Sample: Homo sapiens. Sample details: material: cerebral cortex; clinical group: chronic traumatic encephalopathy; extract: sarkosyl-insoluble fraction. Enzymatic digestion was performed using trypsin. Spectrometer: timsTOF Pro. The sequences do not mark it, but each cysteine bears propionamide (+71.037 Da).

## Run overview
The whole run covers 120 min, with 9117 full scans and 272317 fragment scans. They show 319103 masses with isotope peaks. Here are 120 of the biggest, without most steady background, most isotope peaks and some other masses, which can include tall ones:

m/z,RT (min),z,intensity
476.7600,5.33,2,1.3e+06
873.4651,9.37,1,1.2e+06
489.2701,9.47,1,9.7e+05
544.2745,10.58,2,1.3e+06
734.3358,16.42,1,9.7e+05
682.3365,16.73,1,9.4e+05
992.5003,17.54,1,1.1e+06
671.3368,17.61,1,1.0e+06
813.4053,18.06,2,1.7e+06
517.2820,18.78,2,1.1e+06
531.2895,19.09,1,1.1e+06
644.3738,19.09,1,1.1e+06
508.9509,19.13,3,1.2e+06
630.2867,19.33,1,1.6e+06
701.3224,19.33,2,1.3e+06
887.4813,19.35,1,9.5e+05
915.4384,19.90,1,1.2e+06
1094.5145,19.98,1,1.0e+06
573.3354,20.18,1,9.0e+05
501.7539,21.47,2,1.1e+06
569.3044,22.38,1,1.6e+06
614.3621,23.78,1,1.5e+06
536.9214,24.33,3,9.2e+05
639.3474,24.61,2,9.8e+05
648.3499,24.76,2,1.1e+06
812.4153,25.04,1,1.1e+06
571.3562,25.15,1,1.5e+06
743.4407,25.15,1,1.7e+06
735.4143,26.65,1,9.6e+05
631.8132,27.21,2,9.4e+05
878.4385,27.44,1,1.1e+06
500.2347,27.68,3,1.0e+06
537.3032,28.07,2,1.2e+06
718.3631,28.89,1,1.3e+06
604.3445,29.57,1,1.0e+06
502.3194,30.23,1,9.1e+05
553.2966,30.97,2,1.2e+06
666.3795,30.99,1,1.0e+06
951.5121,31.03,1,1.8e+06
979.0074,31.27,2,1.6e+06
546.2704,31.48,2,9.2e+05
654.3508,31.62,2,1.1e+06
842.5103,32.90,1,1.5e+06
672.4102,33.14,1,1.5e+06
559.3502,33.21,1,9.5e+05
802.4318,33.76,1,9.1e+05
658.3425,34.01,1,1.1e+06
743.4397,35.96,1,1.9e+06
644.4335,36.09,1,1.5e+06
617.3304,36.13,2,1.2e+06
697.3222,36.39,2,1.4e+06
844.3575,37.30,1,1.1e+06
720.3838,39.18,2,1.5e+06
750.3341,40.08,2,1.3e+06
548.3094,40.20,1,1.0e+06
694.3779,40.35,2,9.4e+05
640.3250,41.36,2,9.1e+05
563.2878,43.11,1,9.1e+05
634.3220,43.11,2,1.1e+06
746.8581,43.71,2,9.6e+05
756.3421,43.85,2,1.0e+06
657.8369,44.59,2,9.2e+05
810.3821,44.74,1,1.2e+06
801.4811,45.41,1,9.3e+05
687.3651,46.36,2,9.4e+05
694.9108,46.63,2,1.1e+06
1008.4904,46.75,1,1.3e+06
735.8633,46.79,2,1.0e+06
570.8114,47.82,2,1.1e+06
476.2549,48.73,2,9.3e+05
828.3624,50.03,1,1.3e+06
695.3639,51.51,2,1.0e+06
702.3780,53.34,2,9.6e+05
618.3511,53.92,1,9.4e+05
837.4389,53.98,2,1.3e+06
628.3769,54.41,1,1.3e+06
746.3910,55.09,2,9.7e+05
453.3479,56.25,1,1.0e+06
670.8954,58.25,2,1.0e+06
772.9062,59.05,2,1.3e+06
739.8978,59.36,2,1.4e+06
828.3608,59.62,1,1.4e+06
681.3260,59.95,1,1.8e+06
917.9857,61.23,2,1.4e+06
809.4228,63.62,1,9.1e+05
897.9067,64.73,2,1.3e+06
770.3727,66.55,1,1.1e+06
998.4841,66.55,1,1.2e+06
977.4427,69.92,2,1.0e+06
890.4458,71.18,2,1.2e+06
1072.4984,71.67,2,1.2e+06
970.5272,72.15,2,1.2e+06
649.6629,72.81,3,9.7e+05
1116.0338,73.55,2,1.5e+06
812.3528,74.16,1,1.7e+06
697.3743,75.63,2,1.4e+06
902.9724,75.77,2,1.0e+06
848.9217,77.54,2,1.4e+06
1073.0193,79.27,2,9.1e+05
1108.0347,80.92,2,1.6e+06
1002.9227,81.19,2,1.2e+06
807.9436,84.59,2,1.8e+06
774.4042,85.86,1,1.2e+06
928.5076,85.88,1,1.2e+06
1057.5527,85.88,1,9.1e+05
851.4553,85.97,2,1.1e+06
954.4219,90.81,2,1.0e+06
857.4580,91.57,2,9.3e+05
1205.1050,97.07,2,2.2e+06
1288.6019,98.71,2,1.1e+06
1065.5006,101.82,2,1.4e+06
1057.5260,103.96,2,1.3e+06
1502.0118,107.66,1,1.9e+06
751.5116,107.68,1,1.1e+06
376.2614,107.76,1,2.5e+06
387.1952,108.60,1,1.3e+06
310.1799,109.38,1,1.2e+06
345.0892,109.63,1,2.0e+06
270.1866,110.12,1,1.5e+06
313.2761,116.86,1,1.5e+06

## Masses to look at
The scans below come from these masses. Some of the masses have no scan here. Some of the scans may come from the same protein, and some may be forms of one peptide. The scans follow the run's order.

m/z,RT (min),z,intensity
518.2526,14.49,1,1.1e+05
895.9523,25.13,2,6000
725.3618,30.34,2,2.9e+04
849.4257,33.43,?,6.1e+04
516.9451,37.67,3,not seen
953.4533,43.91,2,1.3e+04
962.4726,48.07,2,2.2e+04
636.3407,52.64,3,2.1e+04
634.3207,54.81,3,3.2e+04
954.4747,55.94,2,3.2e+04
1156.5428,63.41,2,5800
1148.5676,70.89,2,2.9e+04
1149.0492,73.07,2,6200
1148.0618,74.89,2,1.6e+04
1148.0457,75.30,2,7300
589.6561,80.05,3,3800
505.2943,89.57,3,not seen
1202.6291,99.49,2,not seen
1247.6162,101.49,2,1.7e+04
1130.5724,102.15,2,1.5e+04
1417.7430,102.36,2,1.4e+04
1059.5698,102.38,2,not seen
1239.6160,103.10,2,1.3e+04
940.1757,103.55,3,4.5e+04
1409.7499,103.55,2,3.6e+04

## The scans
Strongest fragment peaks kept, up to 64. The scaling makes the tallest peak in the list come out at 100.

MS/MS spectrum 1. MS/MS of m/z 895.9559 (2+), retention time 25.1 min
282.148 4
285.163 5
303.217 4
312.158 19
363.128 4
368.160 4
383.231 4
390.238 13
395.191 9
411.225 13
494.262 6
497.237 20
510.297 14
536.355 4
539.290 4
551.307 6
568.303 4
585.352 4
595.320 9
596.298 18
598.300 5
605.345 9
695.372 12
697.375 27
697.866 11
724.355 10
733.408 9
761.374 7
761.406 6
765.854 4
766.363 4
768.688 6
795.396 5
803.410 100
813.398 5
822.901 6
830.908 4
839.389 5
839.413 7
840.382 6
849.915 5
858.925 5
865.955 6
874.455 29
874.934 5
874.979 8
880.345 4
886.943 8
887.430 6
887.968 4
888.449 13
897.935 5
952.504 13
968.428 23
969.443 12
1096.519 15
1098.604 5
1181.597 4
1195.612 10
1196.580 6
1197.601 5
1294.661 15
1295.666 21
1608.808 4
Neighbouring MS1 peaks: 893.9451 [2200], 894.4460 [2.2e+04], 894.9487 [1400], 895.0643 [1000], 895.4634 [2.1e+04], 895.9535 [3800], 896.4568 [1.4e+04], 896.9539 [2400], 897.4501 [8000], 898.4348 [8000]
Sequence: GQPDVVVKEDEEYKR - firm, 99%
From: Acetyl-CoA acetyltransferase, mitochondrial (ACAT1, P24752)
Fragment annotation: 803.41 is y13^2 | 697.38 is y11^2 | 968.43 is y7 | 1295.67 is y10 isotope | 497.24 is b5 | 312.16 is internal PDV | 596.30 is b6 | 1096.52 is y8 | 1294.66 is y10 | 952.50 is b9 | 411.23 is internal PDVV | 695.37 is b7 | 724.36 is y5 | 1195.61 is y9 | 595.32 is y4 | 886.94 is prec-H2O^2 | 887.43 is prec-NH3^2 | 1196.58 is b11 | 839.39 is y6 | 598.30 is y9^2 | 858.93 is y14-NH3^2 | 303.22 is y2

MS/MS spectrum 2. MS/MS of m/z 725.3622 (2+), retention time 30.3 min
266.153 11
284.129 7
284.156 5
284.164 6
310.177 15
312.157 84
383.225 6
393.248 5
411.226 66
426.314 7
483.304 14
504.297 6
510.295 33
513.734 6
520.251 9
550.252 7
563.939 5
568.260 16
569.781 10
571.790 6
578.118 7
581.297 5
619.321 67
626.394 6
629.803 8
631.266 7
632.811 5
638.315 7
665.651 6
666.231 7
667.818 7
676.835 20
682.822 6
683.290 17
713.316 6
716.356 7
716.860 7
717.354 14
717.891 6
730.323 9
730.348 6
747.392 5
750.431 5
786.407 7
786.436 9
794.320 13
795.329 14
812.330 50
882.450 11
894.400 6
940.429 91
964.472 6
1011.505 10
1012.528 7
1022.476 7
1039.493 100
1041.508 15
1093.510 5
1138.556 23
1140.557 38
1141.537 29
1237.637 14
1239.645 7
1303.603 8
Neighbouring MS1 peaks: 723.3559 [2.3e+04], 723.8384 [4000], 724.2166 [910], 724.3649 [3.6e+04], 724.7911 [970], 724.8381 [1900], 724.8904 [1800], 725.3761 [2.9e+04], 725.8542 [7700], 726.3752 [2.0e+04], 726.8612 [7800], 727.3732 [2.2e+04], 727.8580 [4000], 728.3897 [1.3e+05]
Sequence: PDVVVKEDEEYK - firm, 99%
From: Acetyl-CoA acetyltransferase, mitochondrial (ACAT1, P24752)
Fragment annotation: 1039.49 is y8 | 940.43 is y7 | 312.16 is b3 | 619.32 is y10^2 | 411.23 is b4 | 812.33 is y6 | 1140.56 is b10 | 510.30 is b5 | 1138.56 is y9 | 676.84 is y11^2 | 683.29 is y5 | 568.26 is y4 | 310.18 is y2 | 1237.64 is y10 | 794.32 is y6-H2O | 882.45 is b8 | 1011.51 is b9 | 569.78 is y9^2 | 520.25 is y8^2 | 1303.60 is b11 | 716.86 is prec-H2O^2 isotope | 716.36 is prec-H2O^2 | 550.25 is y4-H2O | 667.82 is y11-H2O^2 | 1022.48 is y8-NH3 | 284.16 is a3

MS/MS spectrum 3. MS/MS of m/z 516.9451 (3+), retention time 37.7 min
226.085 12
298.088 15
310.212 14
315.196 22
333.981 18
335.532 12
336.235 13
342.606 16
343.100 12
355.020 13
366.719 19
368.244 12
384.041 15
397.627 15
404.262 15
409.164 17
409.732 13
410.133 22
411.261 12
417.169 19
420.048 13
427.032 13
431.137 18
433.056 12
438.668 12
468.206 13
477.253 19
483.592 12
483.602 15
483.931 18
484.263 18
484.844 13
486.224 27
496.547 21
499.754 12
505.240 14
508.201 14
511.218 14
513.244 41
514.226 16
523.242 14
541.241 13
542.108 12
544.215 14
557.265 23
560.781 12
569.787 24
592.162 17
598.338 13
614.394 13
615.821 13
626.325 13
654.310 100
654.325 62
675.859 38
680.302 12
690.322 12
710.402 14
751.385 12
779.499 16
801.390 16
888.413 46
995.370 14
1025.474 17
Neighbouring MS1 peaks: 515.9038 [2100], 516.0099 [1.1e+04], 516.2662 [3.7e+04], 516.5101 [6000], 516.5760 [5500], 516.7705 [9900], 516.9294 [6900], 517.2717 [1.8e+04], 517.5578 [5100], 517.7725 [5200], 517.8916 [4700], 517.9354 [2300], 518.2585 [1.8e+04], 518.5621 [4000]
Sequence: TPVLIHSFPACHR - firm, 99%
From: Telomerase protein component 1 (TEP1, Q99973)
Fragment annotation: 654.31 is y5 | 888.41 is y7 | 513.24 is y8^2 | 675.86 is y11^2 | 486.22 is y3 | 569.79 is y9^2 | 557.27 is y4 | 1025.47 is y8 | 801.39 is y6 | 310.21 is internal PVL | 626.33 is y10^2 | 411.26 is b4 | 560.78 is y9-H2O^2

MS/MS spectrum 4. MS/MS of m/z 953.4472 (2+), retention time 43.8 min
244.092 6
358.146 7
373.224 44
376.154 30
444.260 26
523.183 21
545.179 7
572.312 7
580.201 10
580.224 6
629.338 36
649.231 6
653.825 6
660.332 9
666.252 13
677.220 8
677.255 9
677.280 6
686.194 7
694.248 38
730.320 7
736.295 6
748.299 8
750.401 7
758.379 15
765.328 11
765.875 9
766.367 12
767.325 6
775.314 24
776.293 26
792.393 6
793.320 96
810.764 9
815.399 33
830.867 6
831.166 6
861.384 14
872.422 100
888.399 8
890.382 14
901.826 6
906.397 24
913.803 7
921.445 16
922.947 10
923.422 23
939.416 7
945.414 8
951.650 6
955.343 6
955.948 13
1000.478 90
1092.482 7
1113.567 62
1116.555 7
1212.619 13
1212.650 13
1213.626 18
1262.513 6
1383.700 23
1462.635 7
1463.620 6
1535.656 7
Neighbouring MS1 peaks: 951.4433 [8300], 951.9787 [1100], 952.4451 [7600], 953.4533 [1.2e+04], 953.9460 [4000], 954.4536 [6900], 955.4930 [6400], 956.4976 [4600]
Sequence: [+27.9949]-EAYMGNVLQGGEGQAPTR - fair, 80%
From: Acetyl-CoA acetyltransferase, mitochondrial (ACAT1, P24752), if the peptide is right
Fragment annotation: 872.42 is y9 | 793.32 is b7 | 1000.48 is y10 | 1113.57 is y11 | 373.22 is y3 | 694.25 is b6 | 629.34 is y6 | 815.40 is y8 | 444.26 is y4 | 776.29 is b7-NH3 | 906.40 is b8 | 775.31 is b7-H2O | 1383.70 is y14 | 523.18 is b4 | 1213.63 is y12 isotope | 758.38 is y7 | 1212.62 is y12 | 666.25 is a6 | 765.33 is a7 | 580.20 is b5 | 677.22 is b6-NH3 | 888.40 is b8-H2O | 1462.64 is b14 | 572.31 is y5 | 244.09 is internal GGE

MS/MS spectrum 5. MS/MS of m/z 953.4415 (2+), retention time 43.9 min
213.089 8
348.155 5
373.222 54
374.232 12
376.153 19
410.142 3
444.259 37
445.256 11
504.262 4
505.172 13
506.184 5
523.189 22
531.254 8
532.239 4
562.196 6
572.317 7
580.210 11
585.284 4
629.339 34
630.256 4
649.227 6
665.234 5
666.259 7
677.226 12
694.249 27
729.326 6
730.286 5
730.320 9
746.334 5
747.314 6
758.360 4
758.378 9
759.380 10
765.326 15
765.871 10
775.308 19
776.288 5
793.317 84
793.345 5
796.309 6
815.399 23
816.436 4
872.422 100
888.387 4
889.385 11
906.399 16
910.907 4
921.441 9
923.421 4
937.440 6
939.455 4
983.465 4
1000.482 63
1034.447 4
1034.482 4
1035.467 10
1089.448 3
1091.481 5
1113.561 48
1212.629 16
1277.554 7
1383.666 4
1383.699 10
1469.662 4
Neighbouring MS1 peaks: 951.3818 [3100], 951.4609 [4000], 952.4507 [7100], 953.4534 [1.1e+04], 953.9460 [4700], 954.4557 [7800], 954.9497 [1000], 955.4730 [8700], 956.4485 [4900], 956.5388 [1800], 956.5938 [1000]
Sequence: [+27.9949]-EAYMGNVLQGGEGQAPTR - tentative, 55%
From: Acetyl-CoA acetyltransferase, mitochondrial (ACAT1, P24752), if the peptide is right
Fragment annotation: 872.42 is y9 | 793.32 is b7 | 1000.48 is y10 | 373.22 is y3 | 1113.56 is y11 | 444.26 is y4 | 629.34 is y6 | 694.25 is b6 | 815.40 is y8 | 523.19 is b4 | 775.31 is b7-H2O | 1212.63 is y12 | 906.40 is b8 | 765.33 is a7 | 505.17 is b4-H2O | 677.23 is b6-NH3 | 889.39 is b8-NH3 | 580.21 is b5 | 1383.70 is y14 | 758.38 is y7 | 666.26 is a6 | 1277.55 is b12 | 572.32 is y5 | 562.20 is b5-H2O | 776.29 is b7-NH3 | 1091.48 is b10 | 983.47 is y10-NH3 | 888.39 is b8-H2O | 1034.45 is b9

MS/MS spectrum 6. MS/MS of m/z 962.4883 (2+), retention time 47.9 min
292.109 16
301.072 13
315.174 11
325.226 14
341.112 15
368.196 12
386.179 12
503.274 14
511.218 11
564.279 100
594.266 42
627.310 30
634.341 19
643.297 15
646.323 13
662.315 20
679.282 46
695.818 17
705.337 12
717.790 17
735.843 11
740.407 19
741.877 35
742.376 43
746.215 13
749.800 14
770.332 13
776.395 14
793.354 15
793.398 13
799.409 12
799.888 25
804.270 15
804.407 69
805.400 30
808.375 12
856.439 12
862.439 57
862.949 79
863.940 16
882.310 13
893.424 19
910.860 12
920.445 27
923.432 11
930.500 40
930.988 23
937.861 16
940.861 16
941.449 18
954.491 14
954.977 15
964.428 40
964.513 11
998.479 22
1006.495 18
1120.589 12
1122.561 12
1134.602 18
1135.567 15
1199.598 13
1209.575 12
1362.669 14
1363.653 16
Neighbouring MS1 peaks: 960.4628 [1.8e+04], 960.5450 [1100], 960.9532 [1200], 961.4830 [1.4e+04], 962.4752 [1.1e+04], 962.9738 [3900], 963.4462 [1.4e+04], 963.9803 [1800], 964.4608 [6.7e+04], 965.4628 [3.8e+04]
Sequence: VNIN[+0.9840]GGAVSLGHPIGM[+15.9949]SGAR - tentative, 50%; or VN[+0.9840]INGGAVSLGHPIGM[+15.9949]SGAR - speculative, 10%
Positional isomers that this scan does not fully resolve.
From: Acetyl-CoA acetyltransferase, mitochondrial (ACAT1, P24752), if the peptide is right
Fragment annotation (top candidate): 804.41 is y8 | 742.38 is y16^2 isotope | 594.27 is y6 | 741.88 is y16^2 | 627.31 is b7 | 998.48 is y10 | 740.41 is y8-CH4SO | 941.45 is y9 | 1134.60 is y12-CH4SO | 1199.60 is b13-H2O | 1120.59 is b12

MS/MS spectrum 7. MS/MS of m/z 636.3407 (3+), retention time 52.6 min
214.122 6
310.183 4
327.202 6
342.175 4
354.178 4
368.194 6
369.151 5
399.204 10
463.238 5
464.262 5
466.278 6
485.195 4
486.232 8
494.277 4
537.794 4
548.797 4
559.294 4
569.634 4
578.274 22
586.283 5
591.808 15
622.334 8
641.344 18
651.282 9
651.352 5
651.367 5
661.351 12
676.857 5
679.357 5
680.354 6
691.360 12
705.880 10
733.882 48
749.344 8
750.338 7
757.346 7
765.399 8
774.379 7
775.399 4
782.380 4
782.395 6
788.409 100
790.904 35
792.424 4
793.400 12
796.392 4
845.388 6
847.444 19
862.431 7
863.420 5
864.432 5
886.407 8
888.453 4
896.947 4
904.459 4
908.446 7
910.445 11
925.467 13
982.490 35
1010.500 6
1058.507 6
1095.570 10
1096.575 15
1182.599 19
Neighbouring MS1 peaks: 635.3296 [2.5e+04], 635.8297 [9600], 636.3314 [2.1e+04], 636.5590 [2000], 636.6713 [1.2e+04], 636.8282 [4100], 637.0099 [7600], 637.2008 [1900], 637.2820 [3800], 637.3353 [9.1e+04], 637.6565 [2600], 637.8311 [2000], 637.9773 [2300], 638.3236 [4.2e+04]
Sequence: VNINGGAVSLGHPIGMSGAR - firm, 99%
From: Acetyl-CoA acetyltransferase, mitochondrial (ACAT1, P24752)
Fragment annotation: 788.41 is y8 | 733.88 is y16^2 | 790.90 is y17^2 | 982.49 is y10 | 578.27 is y6 | 847.44 is y18^2 | 1182.60 is y12 | 641.34 is y13^2 | 591.81 is y12^2 | 925.47 is y9 | 691.36 is y7 | 399.20 is internal PIGM | 1095.57 is y11 | 908.45 is y9-NH3 | 214.12 is b2 | 782.40 is y17-NH3^2 | 327.20 is b3 | 463.24 is y9^2 | 676.86 is y14^2 | 342.18 is internal NIN | 904.46 is y19^2

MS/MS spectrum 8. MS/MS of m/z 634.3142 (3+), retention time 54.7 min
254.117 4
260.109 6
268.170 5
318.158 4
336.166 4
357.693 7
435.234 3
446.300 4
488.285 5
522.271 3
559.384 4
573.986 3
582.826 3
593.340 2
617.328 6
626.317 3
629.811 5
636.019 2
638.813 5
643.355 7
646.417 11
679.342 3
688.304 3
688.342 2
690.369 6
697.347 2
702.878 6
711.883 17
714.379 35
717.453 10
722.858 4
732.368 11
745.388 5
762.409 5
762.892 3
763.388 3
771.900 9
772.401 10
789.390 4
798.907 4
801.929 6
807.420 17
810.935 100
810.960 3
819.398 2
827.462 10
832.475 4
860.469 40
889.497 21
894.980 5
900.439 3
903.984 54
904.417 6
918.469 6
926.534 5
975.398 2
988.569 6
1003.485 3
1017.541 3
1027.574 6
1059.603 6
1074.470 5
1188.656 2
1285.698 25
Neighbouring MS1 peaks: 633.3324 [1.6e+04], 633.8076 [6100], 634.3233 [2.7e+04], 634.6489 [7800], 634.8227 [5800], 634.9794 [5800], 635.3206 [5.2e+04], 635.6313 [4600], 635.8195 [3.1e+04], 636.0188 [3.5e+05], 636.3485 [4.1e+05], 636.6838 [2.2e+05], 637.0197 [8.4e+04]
Sequence: unknown

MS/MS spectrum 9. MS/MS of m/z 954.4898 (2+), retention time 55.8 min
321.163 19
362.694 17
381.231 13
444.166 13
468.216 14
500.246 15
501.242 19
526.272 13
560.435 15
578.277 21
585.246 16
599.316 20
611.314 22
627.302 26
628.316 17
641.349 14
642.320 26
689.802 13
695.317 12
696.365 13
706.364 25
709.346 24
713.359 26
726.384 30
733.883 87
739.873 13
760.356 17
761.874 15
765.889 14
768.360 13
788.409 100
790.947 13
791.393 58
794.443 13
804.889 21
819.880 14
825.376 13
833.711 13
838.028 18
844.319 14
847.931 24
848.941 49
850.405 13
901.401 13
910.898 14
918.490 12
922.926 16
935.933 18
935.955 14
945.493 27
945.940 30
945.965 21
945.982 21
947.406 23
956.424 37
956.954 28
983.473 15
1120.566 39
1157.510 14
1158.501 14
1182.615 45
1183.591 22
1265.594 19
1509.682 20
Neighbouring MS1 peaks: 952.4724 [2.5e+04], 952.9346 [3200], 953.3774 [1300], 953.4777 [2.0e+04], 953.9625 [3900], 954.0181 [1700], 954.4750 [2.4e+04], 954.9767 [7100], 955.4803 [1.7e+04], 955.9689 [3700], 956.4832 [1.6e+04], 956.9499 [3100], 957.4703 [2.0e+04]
Sequence: VNIN[+0.9840]GGAVSLGHPIGMSGAR - tentative, 45%
From: Acetyl-CoA acetyltransferase, mitochondrial (ACAT1, P24752), if the peptide is right
Fragment annotation: 788.41 is y8 | 733.88 is y16^2 | 791.39 is y17^2 | 1182.62 is y12 | 1120.57 is b12 | 726.38 is b8 | 945.49 is prec-H2O^2 | 627.30 is b7 | 709.35 is b8-NH3 | 847.93 is y18^2 | 578.28 is y6 | 945.98 is prec-NH3^2 | 599.32 is a7 | 641.35 is y13^2 | 696.37 is y15-H2O^2

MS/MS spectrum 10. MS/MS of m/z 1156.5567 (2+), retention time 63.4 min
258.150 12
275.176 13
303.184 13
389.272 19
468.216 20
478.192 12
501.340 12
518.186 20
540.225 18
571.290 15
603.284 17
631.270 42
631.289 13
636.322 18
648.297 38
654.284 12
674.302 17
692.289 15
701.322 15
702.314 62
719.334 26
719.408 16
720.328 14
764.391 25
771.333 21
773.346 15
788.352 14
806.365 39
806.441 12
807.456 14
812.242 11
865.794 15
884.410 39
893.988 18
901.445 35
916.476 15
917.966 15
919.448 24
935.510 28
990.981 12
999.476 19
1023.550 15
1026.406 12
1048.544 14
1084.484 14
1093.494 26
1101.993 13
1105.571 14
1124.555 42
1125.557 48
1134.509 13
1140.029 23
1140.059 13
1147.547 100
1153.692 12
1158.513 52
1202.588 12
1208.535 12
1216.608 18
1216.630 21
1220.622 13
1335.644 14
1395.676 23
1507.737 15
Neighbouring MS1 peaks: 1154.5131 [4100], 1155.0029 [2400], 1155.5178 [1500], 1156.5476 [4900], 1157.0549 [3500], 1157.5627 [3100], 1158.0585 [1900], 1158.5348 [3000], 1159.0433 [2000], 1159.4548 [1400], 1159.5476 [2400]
Sequence: QGEYGLASICNGGGGASAM[+15.9949]LIQK - firm, 99%
From: Acetyl-CoA acetyltransferase, mitochondrial (ACAT1, P24752)
Fragment annotation: 1147.55 is prec-H2O^2 | 702.31 is b7-NH3 | 1124.56 is prec-CH4SO^2 | 631.27 is b6-NH3 | 806.37 is b8 | 648.30 is b6 | 901.45 is b9-H2O | 719.33 is b7 | 1093.49 is b10 | 919.45 is b9 | 518.19 is b5-NH3 | 719.41 is y6 | 917.97 is y19^2 | 701.32 is b7-H2O | 1105.57 is y12 | 788.35 is b8-H2O | 1048.54 is y11 | 478.19 is b4 | 806.44 is y7 | 501.34 is y4 | 990.98 is y20-NH3^2 | 1202.59 is y13-NH3

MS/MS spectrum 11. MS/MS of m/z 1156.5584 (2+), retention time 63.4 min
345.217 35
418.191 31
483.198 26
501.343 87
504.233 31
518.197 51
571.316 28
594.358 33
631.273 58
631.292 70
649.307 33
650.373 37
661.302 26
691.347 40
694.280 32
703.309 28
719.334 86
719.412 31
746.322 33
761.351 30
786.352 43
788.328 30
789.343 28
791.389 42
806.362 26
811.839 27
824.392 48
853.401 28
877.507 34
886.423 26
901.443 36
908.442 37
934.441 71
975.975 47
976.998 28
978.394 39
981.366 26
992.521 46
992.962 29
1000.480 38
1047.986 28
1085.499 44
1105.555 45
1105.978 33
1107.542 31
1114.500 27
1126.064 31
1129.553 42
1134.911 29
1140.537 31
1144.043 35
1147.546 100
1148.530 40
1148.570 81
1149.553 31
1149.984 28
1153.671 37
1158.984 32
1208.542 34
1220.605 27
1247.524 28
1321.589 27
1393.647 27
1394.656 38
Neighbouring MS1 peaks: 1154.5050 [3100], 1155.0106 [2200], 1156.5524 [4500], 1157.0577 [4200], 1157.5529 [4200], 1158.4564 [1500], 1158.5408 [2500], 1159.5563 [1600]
Same precursor as scan 10 and at about the same time. Recurring here: that scan's b7, b8, y4, y6 and y12.
Sequence: QGEYGLASICNGGGGASAM[+15.9949]LIQK - good, 90%
From: Acetyl-CoA acetyltransferase, mitochondrial (ACAT1, P24752)
Fragment annotation: 1147.55 is prec-H2O^2 | 501.34 is y4 | 719.33 is b7 | 631.27 is b6-NH3 | 518.20 is b5-NH3 | 824.39 is y17-NH3^2 | 1105.56 is y12 | 1394.66 is y14 isotope | 901.44 is b9-H2O | 719.41 is y6 | 1247.52 is b12-NH3 | 789.34 is b8-NH3 | 1393.65 is y14 | 1321.59 is b13 | 806.36 is b8

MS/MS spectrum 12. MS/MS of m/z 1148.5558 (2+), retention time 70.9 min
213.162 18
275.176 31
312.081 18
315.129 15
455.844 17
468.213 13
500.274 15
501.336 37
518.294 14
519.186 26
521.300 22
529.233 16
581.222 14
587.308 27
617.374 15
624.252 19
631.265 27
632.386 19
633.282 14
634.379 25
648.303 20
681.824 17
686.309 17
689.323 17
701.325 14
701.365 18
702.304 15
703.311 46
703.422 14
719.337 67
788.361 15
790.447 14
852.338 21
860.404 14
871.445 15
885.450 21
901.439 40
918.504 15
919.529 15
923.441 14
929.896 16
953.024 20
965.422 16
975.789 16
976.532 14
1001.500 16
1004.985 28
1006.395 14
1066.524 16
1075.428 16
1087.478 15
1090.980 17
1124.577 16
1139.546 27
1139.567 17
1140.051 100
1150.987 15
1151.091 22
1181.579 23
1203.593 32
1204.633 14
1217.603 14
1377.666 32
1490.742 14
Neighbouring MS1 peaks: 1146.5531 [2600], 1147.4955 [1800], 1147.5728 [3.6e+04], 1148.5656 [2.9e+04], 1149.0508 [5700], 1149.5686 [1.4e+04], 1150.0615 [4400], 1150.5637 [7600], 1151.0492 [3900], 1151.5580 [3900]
Against scan 10, the neutral mass is about 16.00 Da lighter. Recurring here: scan 10's b6, b7 and y4. Shifted by that mass: that scan's y6 to 703.42, y7 to 790.45.
Sequence: QGEYGLASICNGGGGASAMLIQK - firm, 99%
From: Acetyl-CoA acetyltransferase, mitochondrial (ACAT1, P24752)
Fragment annotation: 1140.05 is prec-NH3^2 | 719.34 is b7 | 901.44 is b9-H2O | 501.34 is y4 | 1203.59 is y13 | 1377.67 is y14 | 275.18 is y2 | 631.27 is b6-NH3 | 1139.55 is prec-H2O^2 | 648.30 is b6 | 632.39 is y5 | 689.32 is y14^2 | 702.30 is b7-NH3 | 918.50 is y9 | 315.13 is b3 | 788.36 is b8-H2O | 1490.74 is y15 | 701.33 is b7-H2O | 790.45 is y7 | 703.42 is y6

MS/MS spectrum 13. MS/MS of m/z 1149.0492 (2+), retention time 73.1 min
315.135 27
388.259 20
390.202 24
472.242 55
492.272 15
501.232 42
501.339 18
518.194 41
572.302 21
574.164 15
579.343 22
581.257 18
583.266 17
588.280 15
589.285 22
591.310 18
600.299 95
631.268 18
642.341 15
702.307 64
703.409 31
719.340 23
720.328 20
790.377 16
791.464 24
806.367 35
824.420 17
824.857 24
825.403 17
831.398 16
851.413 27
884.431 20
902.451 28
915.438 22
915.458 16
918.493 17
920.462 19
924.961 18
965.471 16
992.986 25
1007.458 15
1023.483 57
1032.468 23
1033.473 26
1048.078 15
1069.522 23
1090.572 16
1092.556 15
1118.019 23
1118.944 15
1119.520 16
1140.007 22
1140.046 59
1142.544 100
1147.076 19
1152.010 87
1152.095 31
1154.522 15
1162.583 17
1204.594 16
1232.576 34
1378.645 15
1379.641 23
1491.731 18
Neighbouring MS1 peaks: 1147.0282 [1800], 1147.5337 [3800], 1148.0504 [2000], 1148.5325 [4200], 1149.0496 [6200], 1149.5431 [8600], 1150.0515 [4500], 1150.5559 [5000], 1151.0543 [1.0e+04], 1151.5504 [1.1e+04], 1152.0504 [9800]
Compared with scan 12, the neutral mass is about 0.99 Da heavier. The peaks in common include that scan's b3, b7, y4, y6 and y9. Moved by the same mass: that scan's y13 to 1204.59, y14 to 1378.65, y15 to 1491.73.
Sequence: QGEYGLASICN[+0.9840]GGGGASAMLIQK - tentative, 50%
From: Acetyl-CoA acetyltransferase, mitochondrial (ACAT1, P24752), if the peptide is right
Fragment annotation: 702.31 is b7-NH3 | 1140.05 is prec-H2O^2 | 518.19 is b5-NH3 | 806.37 is b8 | 703.41 is y6 | 315.14 is b3 | 1379.64 is y14 isotope | 719.34 is b7 | 388.26 is y3 | 501.34 is y4 | 1491.73 is y15 | 631.27 is b6-NH3 | 825.40 is y17^2 | 918.49 is y9 | 1204.59 is y13 | 1378.65 is y14

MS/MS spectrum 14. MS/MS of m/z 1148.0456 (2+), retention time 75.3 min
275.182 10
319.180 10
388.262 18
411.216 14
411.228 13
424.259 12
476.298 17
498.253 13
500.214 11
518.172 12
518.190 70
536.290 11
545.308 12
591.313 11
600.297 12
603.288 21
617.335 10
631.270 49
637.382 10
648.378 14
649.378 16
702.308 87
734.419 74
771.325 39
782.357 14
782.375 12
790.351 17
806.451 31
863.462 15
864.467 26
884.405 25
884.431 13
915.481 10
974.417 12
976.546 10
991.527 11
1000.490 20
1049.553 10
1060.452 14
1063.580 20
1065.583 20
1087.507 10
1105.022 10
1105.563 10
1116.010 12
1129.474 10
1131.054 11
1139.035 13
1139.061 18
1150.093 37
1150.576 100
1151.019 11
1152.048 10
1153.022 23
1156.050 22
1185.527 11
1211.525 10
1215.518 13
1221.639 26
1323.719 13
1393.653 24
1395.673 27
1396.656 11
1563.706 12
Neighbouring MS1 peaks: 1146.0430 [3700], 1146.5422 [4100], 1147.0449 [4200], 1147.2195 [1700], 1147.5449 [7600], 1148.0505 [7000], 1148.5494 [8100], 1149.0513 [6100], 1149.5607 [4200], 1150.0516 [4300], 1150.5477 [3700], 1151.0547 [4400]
Relative to scan 10, this peptide measures about 17.02 Da lighter. Recurring here: scan 10's y7 and y12. Shifted by that mass: scan 10's b6 to 631.27, b7 to 702.31.
Sequence: [-17.0265]-QGEYGLASICNGGGGASAM[+15.9949]LIQK - good, 90%
From: Acetyl-CoA acetyltransferase, mitochondrial (ACAT1, P24752)
Fragment annotation: 702.31 is b7 | 518.19 is b5 | 631.27 is b6 | 771.33 is b8-H2O | 806.45 is y7 | 884.41 is b9-H2O | 1393.65 is y14 | 388.26 is y3 | 648.38 is y5 | 1139.04 is prec-H2O^2 | 991.53 is y10 | 1105.56 is y12

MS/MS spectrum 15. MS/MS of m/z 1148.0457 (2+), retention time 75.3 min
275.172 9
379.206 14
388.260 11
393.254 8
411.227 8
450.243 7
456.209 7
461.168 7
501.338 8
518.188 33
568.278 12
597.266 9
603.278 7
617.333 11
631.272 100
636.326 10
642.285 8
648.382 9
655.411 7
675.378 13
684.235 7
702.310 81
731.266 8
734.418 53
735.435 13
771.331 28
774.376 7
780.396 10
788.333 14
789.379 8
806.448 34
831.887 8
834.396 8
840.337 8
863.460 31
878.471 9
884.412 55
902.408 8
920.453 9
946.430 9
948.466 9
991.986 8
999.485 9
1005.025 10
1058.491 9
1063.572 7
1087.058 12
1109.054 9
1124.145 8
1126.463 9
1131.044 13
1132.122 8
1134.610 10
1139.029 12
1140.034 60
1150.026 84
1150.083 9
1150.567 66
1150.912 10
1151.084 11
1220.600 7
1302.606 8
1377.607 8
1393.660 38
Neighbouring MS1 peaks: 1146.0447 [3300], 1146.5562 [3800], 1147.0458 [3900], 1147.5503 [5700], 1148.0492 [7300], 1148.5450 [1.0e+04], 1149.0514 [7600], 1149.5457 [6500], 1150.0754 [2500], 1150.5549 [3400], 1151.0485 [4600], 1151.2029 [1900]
Same precursor as scan 14 and at about the same time. The peaks in common include scan 14's b5, b6, b7, y3, y5, y7 and y14.
Sequence: [-17.0265]-QGEYGLASICNGGGGASAM[+15.9949]LIQK - firm, 99%
From: Acetyl-CoA acetyltransferase, mitochondrial (ACAT1, P24752)
Fragment annotation: 631.27 is b6 | 702.31 is b7 | 884.41 is b9-H2O | 1393.66 is y14 | 806.45 is y7 | 518.19 is b5 | 771.33 is b8-H2O | 1139.03 is prec-H2O^2 | 388.26 is y3 | 275.17 is y2 | 999.49 is y20^2 | 648.38 is y5 | 501.34 is y4 | 603.28 is a6 | 461.17 is b4 | 655.41 is y6-CH4SO

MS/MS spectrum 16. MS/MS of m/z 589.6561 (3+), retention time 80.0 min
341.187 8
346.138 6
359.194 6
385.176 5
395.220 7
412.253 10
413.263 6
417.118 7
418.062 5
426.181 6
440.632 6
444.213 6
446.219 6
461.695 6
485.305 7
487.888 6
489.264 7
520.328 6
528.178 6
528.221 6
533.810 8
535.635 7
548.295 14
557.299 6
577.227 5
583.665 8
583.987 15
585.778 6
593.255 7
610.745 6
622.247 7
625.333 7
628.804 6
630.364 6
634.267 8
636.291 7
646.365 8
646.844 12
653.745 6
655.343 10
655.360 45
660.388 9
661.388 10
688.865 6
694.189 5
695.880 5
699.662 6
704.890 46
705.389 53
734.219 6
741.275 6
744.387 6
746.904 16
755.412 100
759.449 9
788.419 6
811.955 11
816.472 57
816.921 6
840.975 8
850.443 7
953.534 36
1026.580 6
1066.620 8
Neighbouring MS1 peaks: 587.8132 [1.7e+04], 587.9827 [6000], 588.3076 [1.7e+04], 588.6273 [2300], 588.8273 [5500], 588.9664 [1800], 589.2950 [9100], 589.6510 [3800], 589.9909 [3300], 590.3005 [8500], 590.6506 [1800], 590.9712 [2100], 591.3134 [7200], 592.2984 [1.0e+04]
Sequence: SGLTVDQLHGVLSVWR - firm, 99%
From: Telomerase protein component 1 (TEP1, Q99973)
Fragment annotation: 755.41 is y13^2 | 816.47 is y7 | 705.39 is y12^2 isotope | 704.89 is y12^2 | 655.36 is y11^2 | 953.53 is y8 | 746.90 is y13-NH3^2 | 583.99 is prec-NH3^3 | 646.84 is y11-NH3^2 | 811.96 is y14^2 | 759.45 is y6 | 660.39 is y5 | 533.81 is y9^2 | 341.19 is b4-H2O | 1066.62 is y9 | 444.21 is internal TVDQ | 359.19 is b4 | 788.42 is b15-NH3^2 | 695.88 is y12-H2O^2

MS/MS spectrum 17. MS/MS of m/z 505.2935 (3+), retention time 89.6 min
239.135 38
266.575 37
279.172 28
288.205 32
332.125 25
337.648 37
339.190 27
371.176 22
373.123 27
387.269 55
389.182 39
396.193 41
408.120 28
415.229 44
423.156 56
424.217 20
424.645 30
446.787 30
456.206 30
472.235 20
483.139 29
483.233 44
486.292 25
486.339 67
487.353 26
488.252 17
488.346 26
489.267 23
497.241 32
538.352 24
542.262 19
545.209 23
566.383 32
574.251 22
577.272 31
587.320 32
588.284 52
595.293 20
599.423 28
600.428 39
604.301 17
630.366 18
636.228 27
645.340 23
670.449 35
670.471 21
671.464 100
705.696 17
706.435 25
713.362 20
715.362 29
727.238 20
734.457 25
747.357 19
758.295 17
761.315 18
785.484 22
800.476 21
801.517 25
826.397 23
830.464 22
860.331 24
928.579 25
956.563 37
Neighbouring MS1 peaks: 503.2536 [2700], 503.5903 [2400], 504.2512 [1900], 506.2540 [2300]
Sequence: no peptide assigned

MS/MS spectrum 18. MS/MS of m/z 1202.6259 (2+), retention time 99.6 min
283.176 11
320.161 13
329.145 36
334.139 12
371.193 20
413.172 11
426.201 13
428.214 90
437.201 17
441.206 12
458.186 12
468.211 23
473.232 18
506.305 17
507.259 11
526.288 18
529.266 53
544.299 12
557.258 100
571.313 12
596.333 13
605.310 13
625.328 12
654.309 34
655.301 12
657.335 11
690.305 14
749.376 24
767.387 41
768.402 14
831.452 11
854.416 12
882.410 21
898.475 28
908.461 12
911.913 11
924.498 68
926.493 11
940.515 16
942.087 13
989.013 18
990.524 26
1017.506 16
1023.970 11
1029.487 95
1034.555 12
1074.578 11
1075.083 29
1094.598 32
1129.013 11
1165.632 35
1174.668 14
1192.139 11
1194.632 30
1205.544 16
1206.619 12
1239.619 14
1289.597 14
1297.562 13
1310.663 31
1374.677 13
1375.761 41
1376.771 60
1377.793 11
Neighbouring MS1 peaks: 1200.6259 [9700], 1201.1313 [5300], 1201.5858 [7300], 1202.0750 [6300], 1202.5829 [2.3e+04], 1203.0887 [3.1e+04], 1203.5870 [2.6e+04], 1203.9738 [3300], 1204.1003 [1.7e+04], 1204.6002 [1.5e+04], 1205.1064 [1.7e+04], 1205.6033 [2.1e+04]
Sequence: ADAAVEPIDFPIAPVYAASM[+15.9949]VLK - firm, 99%
From: Acetyl-CoA acetyltransferase, mitochondrial (ACAT1, P24752)
Fragment annotation: 557.26 is b6 | 1029.49 is b10 | 428.21 is b5 | 924.50 is y17^2 | 1376.77 is y13 isotope | 767.39 is b8 | 1375.76 is y13 | 329.15 is b4 | 1165.63 is y11 | 654.31 is b7 | 1094.60 is y10 | 1310.66 is b13 | 898.48 is y8 | 749.38 is b8-H2O | 882.41 is b9 | 371.19 is internal AAVE | 989.01 is y18^2 | 506.31 is y4 | 1239.62 is b12

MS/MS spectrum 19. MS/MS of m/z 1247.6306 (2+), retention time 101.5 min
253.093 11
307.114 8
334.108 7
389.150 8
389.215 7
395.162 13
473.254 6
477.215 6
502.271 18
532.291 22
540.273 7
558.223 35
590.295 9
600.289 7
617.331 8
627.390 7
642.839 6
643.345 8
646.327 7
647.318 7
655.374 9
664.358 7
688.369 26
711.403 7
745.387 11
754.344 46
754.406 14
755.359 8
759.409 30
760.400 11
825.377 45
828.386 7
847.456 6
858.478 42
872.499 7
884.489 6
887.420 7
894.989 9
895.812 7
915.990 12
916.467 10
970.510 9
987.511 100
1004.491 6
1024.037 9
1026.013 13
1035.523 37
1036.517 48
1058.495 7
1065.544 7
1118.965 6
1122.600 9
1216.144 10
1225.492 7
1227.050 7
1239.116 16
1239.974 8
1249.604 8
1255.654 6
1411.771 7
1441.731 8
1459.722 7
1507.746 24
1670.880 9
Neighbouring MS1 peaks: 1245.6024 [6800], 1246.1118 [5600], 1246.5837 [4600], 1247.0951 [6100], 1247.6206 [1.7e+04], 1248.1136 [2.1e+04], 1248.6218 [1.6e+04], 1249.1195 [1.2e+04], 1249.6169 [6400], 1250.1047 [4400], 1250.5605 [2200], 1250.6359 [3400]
Sequence: IVAFADAAVEPIDFPIAPVYAASM[+15.9949] - good, 90%
From: Acetyl-CoA acetyltransferase, mitochondrial (ACAT1, P24752)
Fragment annotation: 987.51 is b10 | 754.34 is y7 | 825.38 is y8 | 858.48 is b9 | 1035.52 is y10 | 558.22 is y5 | 759.41 is b8 | 688.37 is b7 | 1507.75 is y14 | 1239.12 is prec-NH3^2 | 395.16 is y4 | 617.33 is b6 | 1441.73 is b14-H2O | 1459.72 is b14

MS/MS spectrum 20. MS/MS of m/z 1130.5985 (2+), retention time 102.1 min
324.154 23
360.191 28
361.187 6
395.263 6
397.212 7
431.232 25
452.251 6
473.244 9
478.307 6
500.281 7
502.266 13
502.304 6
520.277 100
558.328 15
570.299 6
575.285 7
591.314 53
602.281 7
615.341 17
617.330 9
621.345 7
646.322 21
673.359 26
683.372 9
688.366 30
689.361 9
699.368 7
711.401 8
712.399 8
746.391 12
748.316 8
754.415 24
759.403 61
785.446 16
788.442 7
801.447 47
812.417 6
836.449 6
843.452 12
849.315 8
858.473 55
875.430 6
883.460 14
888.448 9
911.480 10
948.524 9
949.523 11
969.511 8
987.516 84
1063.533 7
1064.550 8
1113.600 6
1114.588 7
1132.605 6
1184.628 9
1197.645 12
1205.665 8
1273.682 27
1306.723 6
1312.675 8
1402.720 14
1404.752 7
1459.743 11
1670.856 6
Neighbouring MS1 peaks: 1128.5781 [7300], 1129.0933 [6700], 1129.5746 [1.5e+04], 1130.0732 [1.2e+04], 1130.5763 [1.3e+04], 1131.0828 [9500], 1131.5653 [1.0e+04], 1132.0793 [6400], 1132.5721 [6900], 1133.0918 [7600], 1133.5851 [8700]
Against scan 19, this peptide measures about 234.06 Da lighter. Shared peaks include scan 19's b6, b7, b8, b9, b10 and b14. Moved by the same mass: scan 19's y5 to 324.15 (y3 here), y7 to 520.28 (y5 here), y8 to 591.31 (y6 here), y10 to 801.45 (y8 here), y14 to 1273.68 (y12 here).
Sequence: IVAFADAAVEPIDFPIAPVYAA - firm, 99%
From: Acetyl-CoA acetyltransferase, mitochondrial (ACAT1, P24752)
Fragment annotation: 520.28 is y5 | 987.52 is b10 | 759.40 is b8 | 858.47 is b9 | 591.31 is y6 | 801.45 is y8 | 688.37 is b7 | 360.19 is internal PVY | 1273.68 is y12 | 431.23 is internal APVY | 324.15 is y3 | 1402.72 is y13 | 1197.65 is b12 | 1459.74 is b14 | 683.37 is internal PIDFPI | 617.33 is b6 | 948.52 is y9 | 1312.68 is b13 | 969.51 is b10-H2O | 1063.53 is y10 | 502.30 is b5

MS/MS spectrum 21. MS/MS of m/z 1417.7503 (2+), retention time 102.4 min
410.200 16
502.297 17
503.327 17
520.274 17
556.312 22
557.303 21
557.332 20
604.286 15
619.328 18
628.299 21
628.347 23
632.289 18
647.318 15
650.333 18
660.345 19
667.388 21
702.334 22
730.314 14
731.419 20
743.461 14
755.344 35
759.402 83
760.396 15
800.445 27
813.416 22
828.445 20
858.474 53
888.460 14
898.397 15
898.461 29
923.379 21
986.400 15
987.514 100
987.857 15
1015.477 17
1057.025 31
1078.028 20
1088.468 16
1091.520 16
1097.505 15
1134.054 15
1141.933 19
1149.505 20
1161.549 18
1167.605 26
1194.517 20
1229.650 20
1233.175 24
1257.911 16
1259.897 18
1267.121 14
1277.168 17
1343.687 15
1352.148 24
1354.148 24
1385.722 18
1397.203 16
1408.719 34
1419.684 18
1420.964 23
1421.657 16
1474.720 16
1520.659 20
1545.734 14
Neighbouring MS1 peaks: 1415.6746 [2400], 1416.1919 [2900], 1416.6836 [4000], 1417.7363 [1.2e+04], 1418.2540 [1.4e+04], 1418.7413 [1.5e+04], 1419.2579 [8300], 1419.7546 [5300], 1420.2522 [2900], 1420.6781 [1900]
Relative to scan 19, the neutral mass is about 340.24 Da heavier. Recurring here: scan 19's b8, b9 and b10. Shifted by that mass: that scan's y5 to 898.46 (y8 here).
Sequence: IVAFADAAVEPIDFPIAPVYAASM[+15.9949]VLK - tentative, 60%
From: Acetyl-CoA acetyltransferase, mitochondrial (ACAT1, P24752), if the peptide is right
Fragment annotation: 987.51 is b10 | 759.40 is b8 | 858.47 is b9 | 898.46 is y8 | 502.30 is b5

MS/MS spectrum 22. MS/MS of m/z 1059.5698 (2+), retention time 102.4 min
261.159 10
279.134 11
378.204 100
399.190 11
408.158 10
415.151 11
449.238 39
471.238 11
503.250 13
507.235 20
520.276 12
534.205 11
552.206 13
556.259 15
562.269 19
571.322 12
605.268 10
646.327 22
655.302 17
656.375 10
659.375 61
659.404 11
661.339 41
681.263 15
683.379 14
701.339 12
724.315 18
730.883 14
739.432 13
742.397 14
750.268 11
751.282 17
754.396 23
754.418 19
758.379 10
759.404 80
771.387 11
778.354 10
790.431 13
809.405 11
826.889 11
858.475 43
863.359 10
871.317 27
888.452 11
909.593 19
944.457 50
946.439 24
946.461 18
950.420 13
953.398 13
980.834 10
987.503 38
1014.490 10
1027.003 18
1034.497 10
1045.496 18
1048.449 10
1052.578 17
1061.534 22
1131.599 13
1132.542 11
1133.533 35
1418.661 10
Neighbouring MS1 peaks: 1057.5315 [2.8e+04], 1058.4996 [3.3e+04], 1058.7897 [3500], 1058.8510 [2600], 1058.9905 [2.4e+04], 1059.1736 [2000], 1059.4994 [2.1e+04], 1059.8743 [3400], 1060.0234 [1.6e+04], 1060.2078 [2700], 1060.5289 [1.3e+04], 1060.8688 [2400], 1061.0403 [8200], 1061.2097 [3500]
Relative to scan 20, the neutral mass is about 142.06 Da lighter. Recurring here: scan 20's b8, b9 and b10. Moved by the same mass: scan 20's y8 to 659.38 (y6 here), y12 to 1131.60 (y10 here).
Sequence: IVAFADAAVEPIDFPIAPVY - good, 85%
From: Acetyl-CoA acetyltransferase, mitochondrial (ACAT1, P24752)
Fragment annotation: 378.20 is y3 | 759.40 is b8 | 659.38 is y6 | 858.48 is b9 | 449.24 is y4 | 987.50 is b10 | 683.38 is internal PIDFPI | 1131.60 is y10

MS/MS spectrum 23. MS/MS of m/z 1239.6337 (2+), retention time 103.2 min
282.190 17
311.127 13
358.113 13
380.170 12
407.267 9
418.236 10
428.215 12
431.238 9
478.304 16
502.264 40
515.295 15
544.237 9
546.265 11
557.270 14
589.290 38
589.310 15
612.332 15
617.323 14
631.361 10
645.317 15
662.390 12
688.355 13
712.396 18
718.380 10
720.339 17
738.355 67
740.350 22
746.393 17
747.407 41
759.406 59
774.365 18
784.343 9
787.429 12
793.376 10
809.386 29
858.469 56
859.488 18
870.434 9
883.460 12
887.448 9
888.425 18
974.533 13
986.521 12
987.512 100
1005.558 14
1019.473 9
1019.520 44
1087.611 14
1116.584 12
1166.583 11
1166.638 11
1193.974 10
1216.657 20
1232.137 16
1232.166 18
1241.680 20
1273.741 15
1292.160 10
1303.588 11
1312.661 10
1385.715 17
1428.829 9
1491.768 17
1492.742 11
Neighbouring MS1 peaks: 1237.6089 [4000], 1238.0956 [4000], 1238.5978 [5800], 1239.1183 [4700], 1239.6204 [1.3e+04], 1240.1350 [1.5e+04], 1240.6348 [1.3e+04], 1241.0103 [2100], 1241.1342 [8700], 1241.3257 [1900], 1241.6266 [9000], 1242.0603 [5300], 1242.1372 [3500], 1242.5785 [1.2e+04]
Against scan 19, this peptide measures about 15.99 Da lighter. Shared peaks include that scan's b6, b7, b8, b9 and b10. Moved by the same mass: scan 19's y7 to 738.36, y8 to 809.39, y10 to 1019.52, y14 to 1491.77.
Sequence: IVAFADAAVEPIDFPIAPVYAASM - good, 90%
From: Acetyl-CoA acetyltransferase, mitochondrial (ACAT1, P24752)
Fragment annotation: 987.51 is b10 | 738.36 is y7 | 759.41 is b8 | 858.47 is b9 | 1019.52 is y10 | 502.26 is internal PVYAA | 809.39 is y8 | 720.34 is y7-H2O | 1491.77 is y14 | 478.30 is internal PIAPV | 617.32 is b6 | 688.36 is b7 | 1166.58 is y11 | 1312.66 is b13

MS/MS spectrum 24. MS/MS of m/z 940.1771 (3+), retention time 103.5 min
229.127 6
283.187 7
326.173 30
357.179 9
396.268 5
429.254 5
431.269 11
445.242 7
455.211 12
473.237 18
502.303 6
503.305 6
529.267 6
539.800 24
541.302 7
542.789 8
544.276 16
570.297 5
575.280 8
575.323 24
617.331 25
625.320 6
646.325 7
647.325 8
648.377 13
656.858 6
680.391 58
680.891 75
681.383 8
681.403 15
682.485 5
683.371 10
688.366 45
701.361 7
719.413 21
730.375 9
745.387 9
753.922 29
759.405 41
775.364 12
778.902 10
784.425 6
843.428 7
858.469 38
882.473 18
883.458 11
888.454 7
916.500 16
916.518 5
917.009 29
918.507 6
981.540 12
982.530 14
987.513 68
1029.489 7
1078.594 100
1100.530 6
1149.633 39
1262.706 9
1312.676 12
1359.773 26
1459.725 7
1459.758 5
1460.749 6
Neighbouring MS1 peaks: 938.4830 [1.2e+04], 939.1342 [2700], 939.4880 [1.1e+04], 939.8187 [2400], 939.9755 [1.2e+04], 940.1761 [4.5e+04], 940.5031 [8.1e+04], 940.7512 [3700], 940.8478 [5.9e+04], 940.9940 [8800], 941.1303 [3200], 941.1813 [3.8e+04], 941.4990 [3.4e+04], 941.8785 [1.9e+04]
Against scan 23, the neutral mass is about 340.26 Da heavier. Shared peaks include that scan's b6, b7, b8, b9, b10 and b13. Shifted by that mass: that scan's y7 to 1078.59 (y10 here), y8 to 1149.63 (y11 here), y10 to 1359.77 (y13 here).
Sequence: IVAFADAAVEPIDFPIAPVYAASMVLK - firm, 99%
From: Acetyl-CoA acetyltransferase, mitochondrial (ACAT1, P24752)
Fragment annotation: 1078.59 is y10 | 680.89 is y13^2 isotope | 987.51 is b10 | 680.39 is y13^2 | 688.37 is b7 | 759.41 is b8 | 1149.63 is y11 | 858.47 is b9 | 326.17 is internal VEP | 917.01 is y17^2 isotope | 753.92 is y14^2 | 1359.77 is y13 | 617.33 is b6 | 539.80 is y10^2 | 575.32 is y11^2 | 719.41 is y7 | 882.47 is y8 | 473.24 is internal PIDF | 916.50 is y17^2 | 648.38 is y6 | 981.54 is y9 | 455.21 is internal EPID | 1312.68 is b13 | 431.27 is b4 | 683.37 is internal PIDFPI | 1262.71 is y12 | 357.18 is internal DAAV | 502.30 is b5 | 1460.75 is b14 isotope | 1459.76 is b14

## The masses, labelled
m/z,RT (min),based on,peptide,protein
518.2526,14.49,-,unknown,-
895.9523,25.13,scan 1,GQPDVVVKEDEEYKR,ACAT1
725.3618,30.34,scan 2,PDVVVKEDEEYK,ACAT1
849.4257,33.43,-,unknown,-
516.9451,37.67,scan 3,TPVLIHSFPACHR,TEP1
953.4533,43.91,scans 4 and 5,[+27.9949]-EAYMGNVLQGGEGQAPTR (uncertain),"ACAT1, if the peptide is right"
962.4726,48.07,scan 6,VNIN[+0.9840]GGAVSLGHPIGM[+15.9949]SGAR (only a guess),"ACAT1, if the peptide is right"
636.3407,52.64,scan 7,VNINGGAVSLGHPIGMSGAR,ACAT1
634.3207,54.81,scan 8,unknown,-
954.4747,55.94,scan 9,VNIN[+0.9840]GGAVSLGHPIGMSGAR (only a guess),"ACAT1, if the peptide is right"
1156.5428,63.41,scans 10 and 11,QGEYGLASICNGGGGASAM[+15.9949]LIQK,ACAT1
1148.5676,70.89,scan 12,QGEYGLASICNGGGGASAMLIQK,ACAT1
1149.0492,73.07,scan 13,QGEYGLASICN[+0.9840]GGGGASAMLIQK (uncertain),"ACAT1, if the peptide is right"
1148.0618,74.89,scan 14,[-17.0265]-QGEYGLASICNGGGGASAM[+15.9949]LIQK,ACAT1
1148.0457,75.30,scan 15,[-17.0265]-QGEYGLASICNGGGGASAM[+15.9949]LIQK,ACAT1
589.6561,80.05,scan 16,SGLTVDQLHGVLSVWR,TEP1
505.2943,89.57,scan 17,unknown,-
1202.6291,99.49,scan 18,ADAAVEPIDFPIAPVYAASM[+15.9949]VLK,ACAT1
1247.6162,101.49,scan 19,IVAFADAAVEPIDFPIAPVYAASM[+15.9949],ACAT1
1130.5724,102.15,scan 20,IVAFADAAVEPIDFPIAPVYAA,ACAT1
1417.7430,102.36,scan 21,IVAFADAAVEPIDFPIAPVYAASM[+15.9949]VLK (uncertain),"ACAT1, if the peptide is right"
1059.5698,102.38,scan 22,IVAFADAAVEPIDFPIAPVY,ACAT1
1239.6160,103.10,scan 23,IVAFADAAVEPIDFPIAPVYAASM,ACAT1
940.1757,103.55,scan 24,IVAFADAAVEPIDFPIAPVYAASMVLK,ACAT1
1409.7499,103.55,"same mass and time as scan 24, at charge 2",IVAFADAAVEPIDFPIAPVYAASMVLK,ACAT1

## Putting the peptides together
- Scans 1, 2, 7, 10, 11, 12, 14, 15, 18, 19, 20, 22, 23 and 24: 9 peptides of Acetyl-CoA acetyltransferase, mitochondrial (ACAT1, P24752). These scans cover residues 244-258, 312-338, 374-393 and 404-426 of its 427 residues. Scans 4, 5, 6, 9, 13 and 21 may belong here too.
- Scans 3 and 16: 2 peptides of Telomerase protein component 1 (TEP1, Q99973). These scans cover residues 1424-1439 and 2095-2107 of its 2627 residues.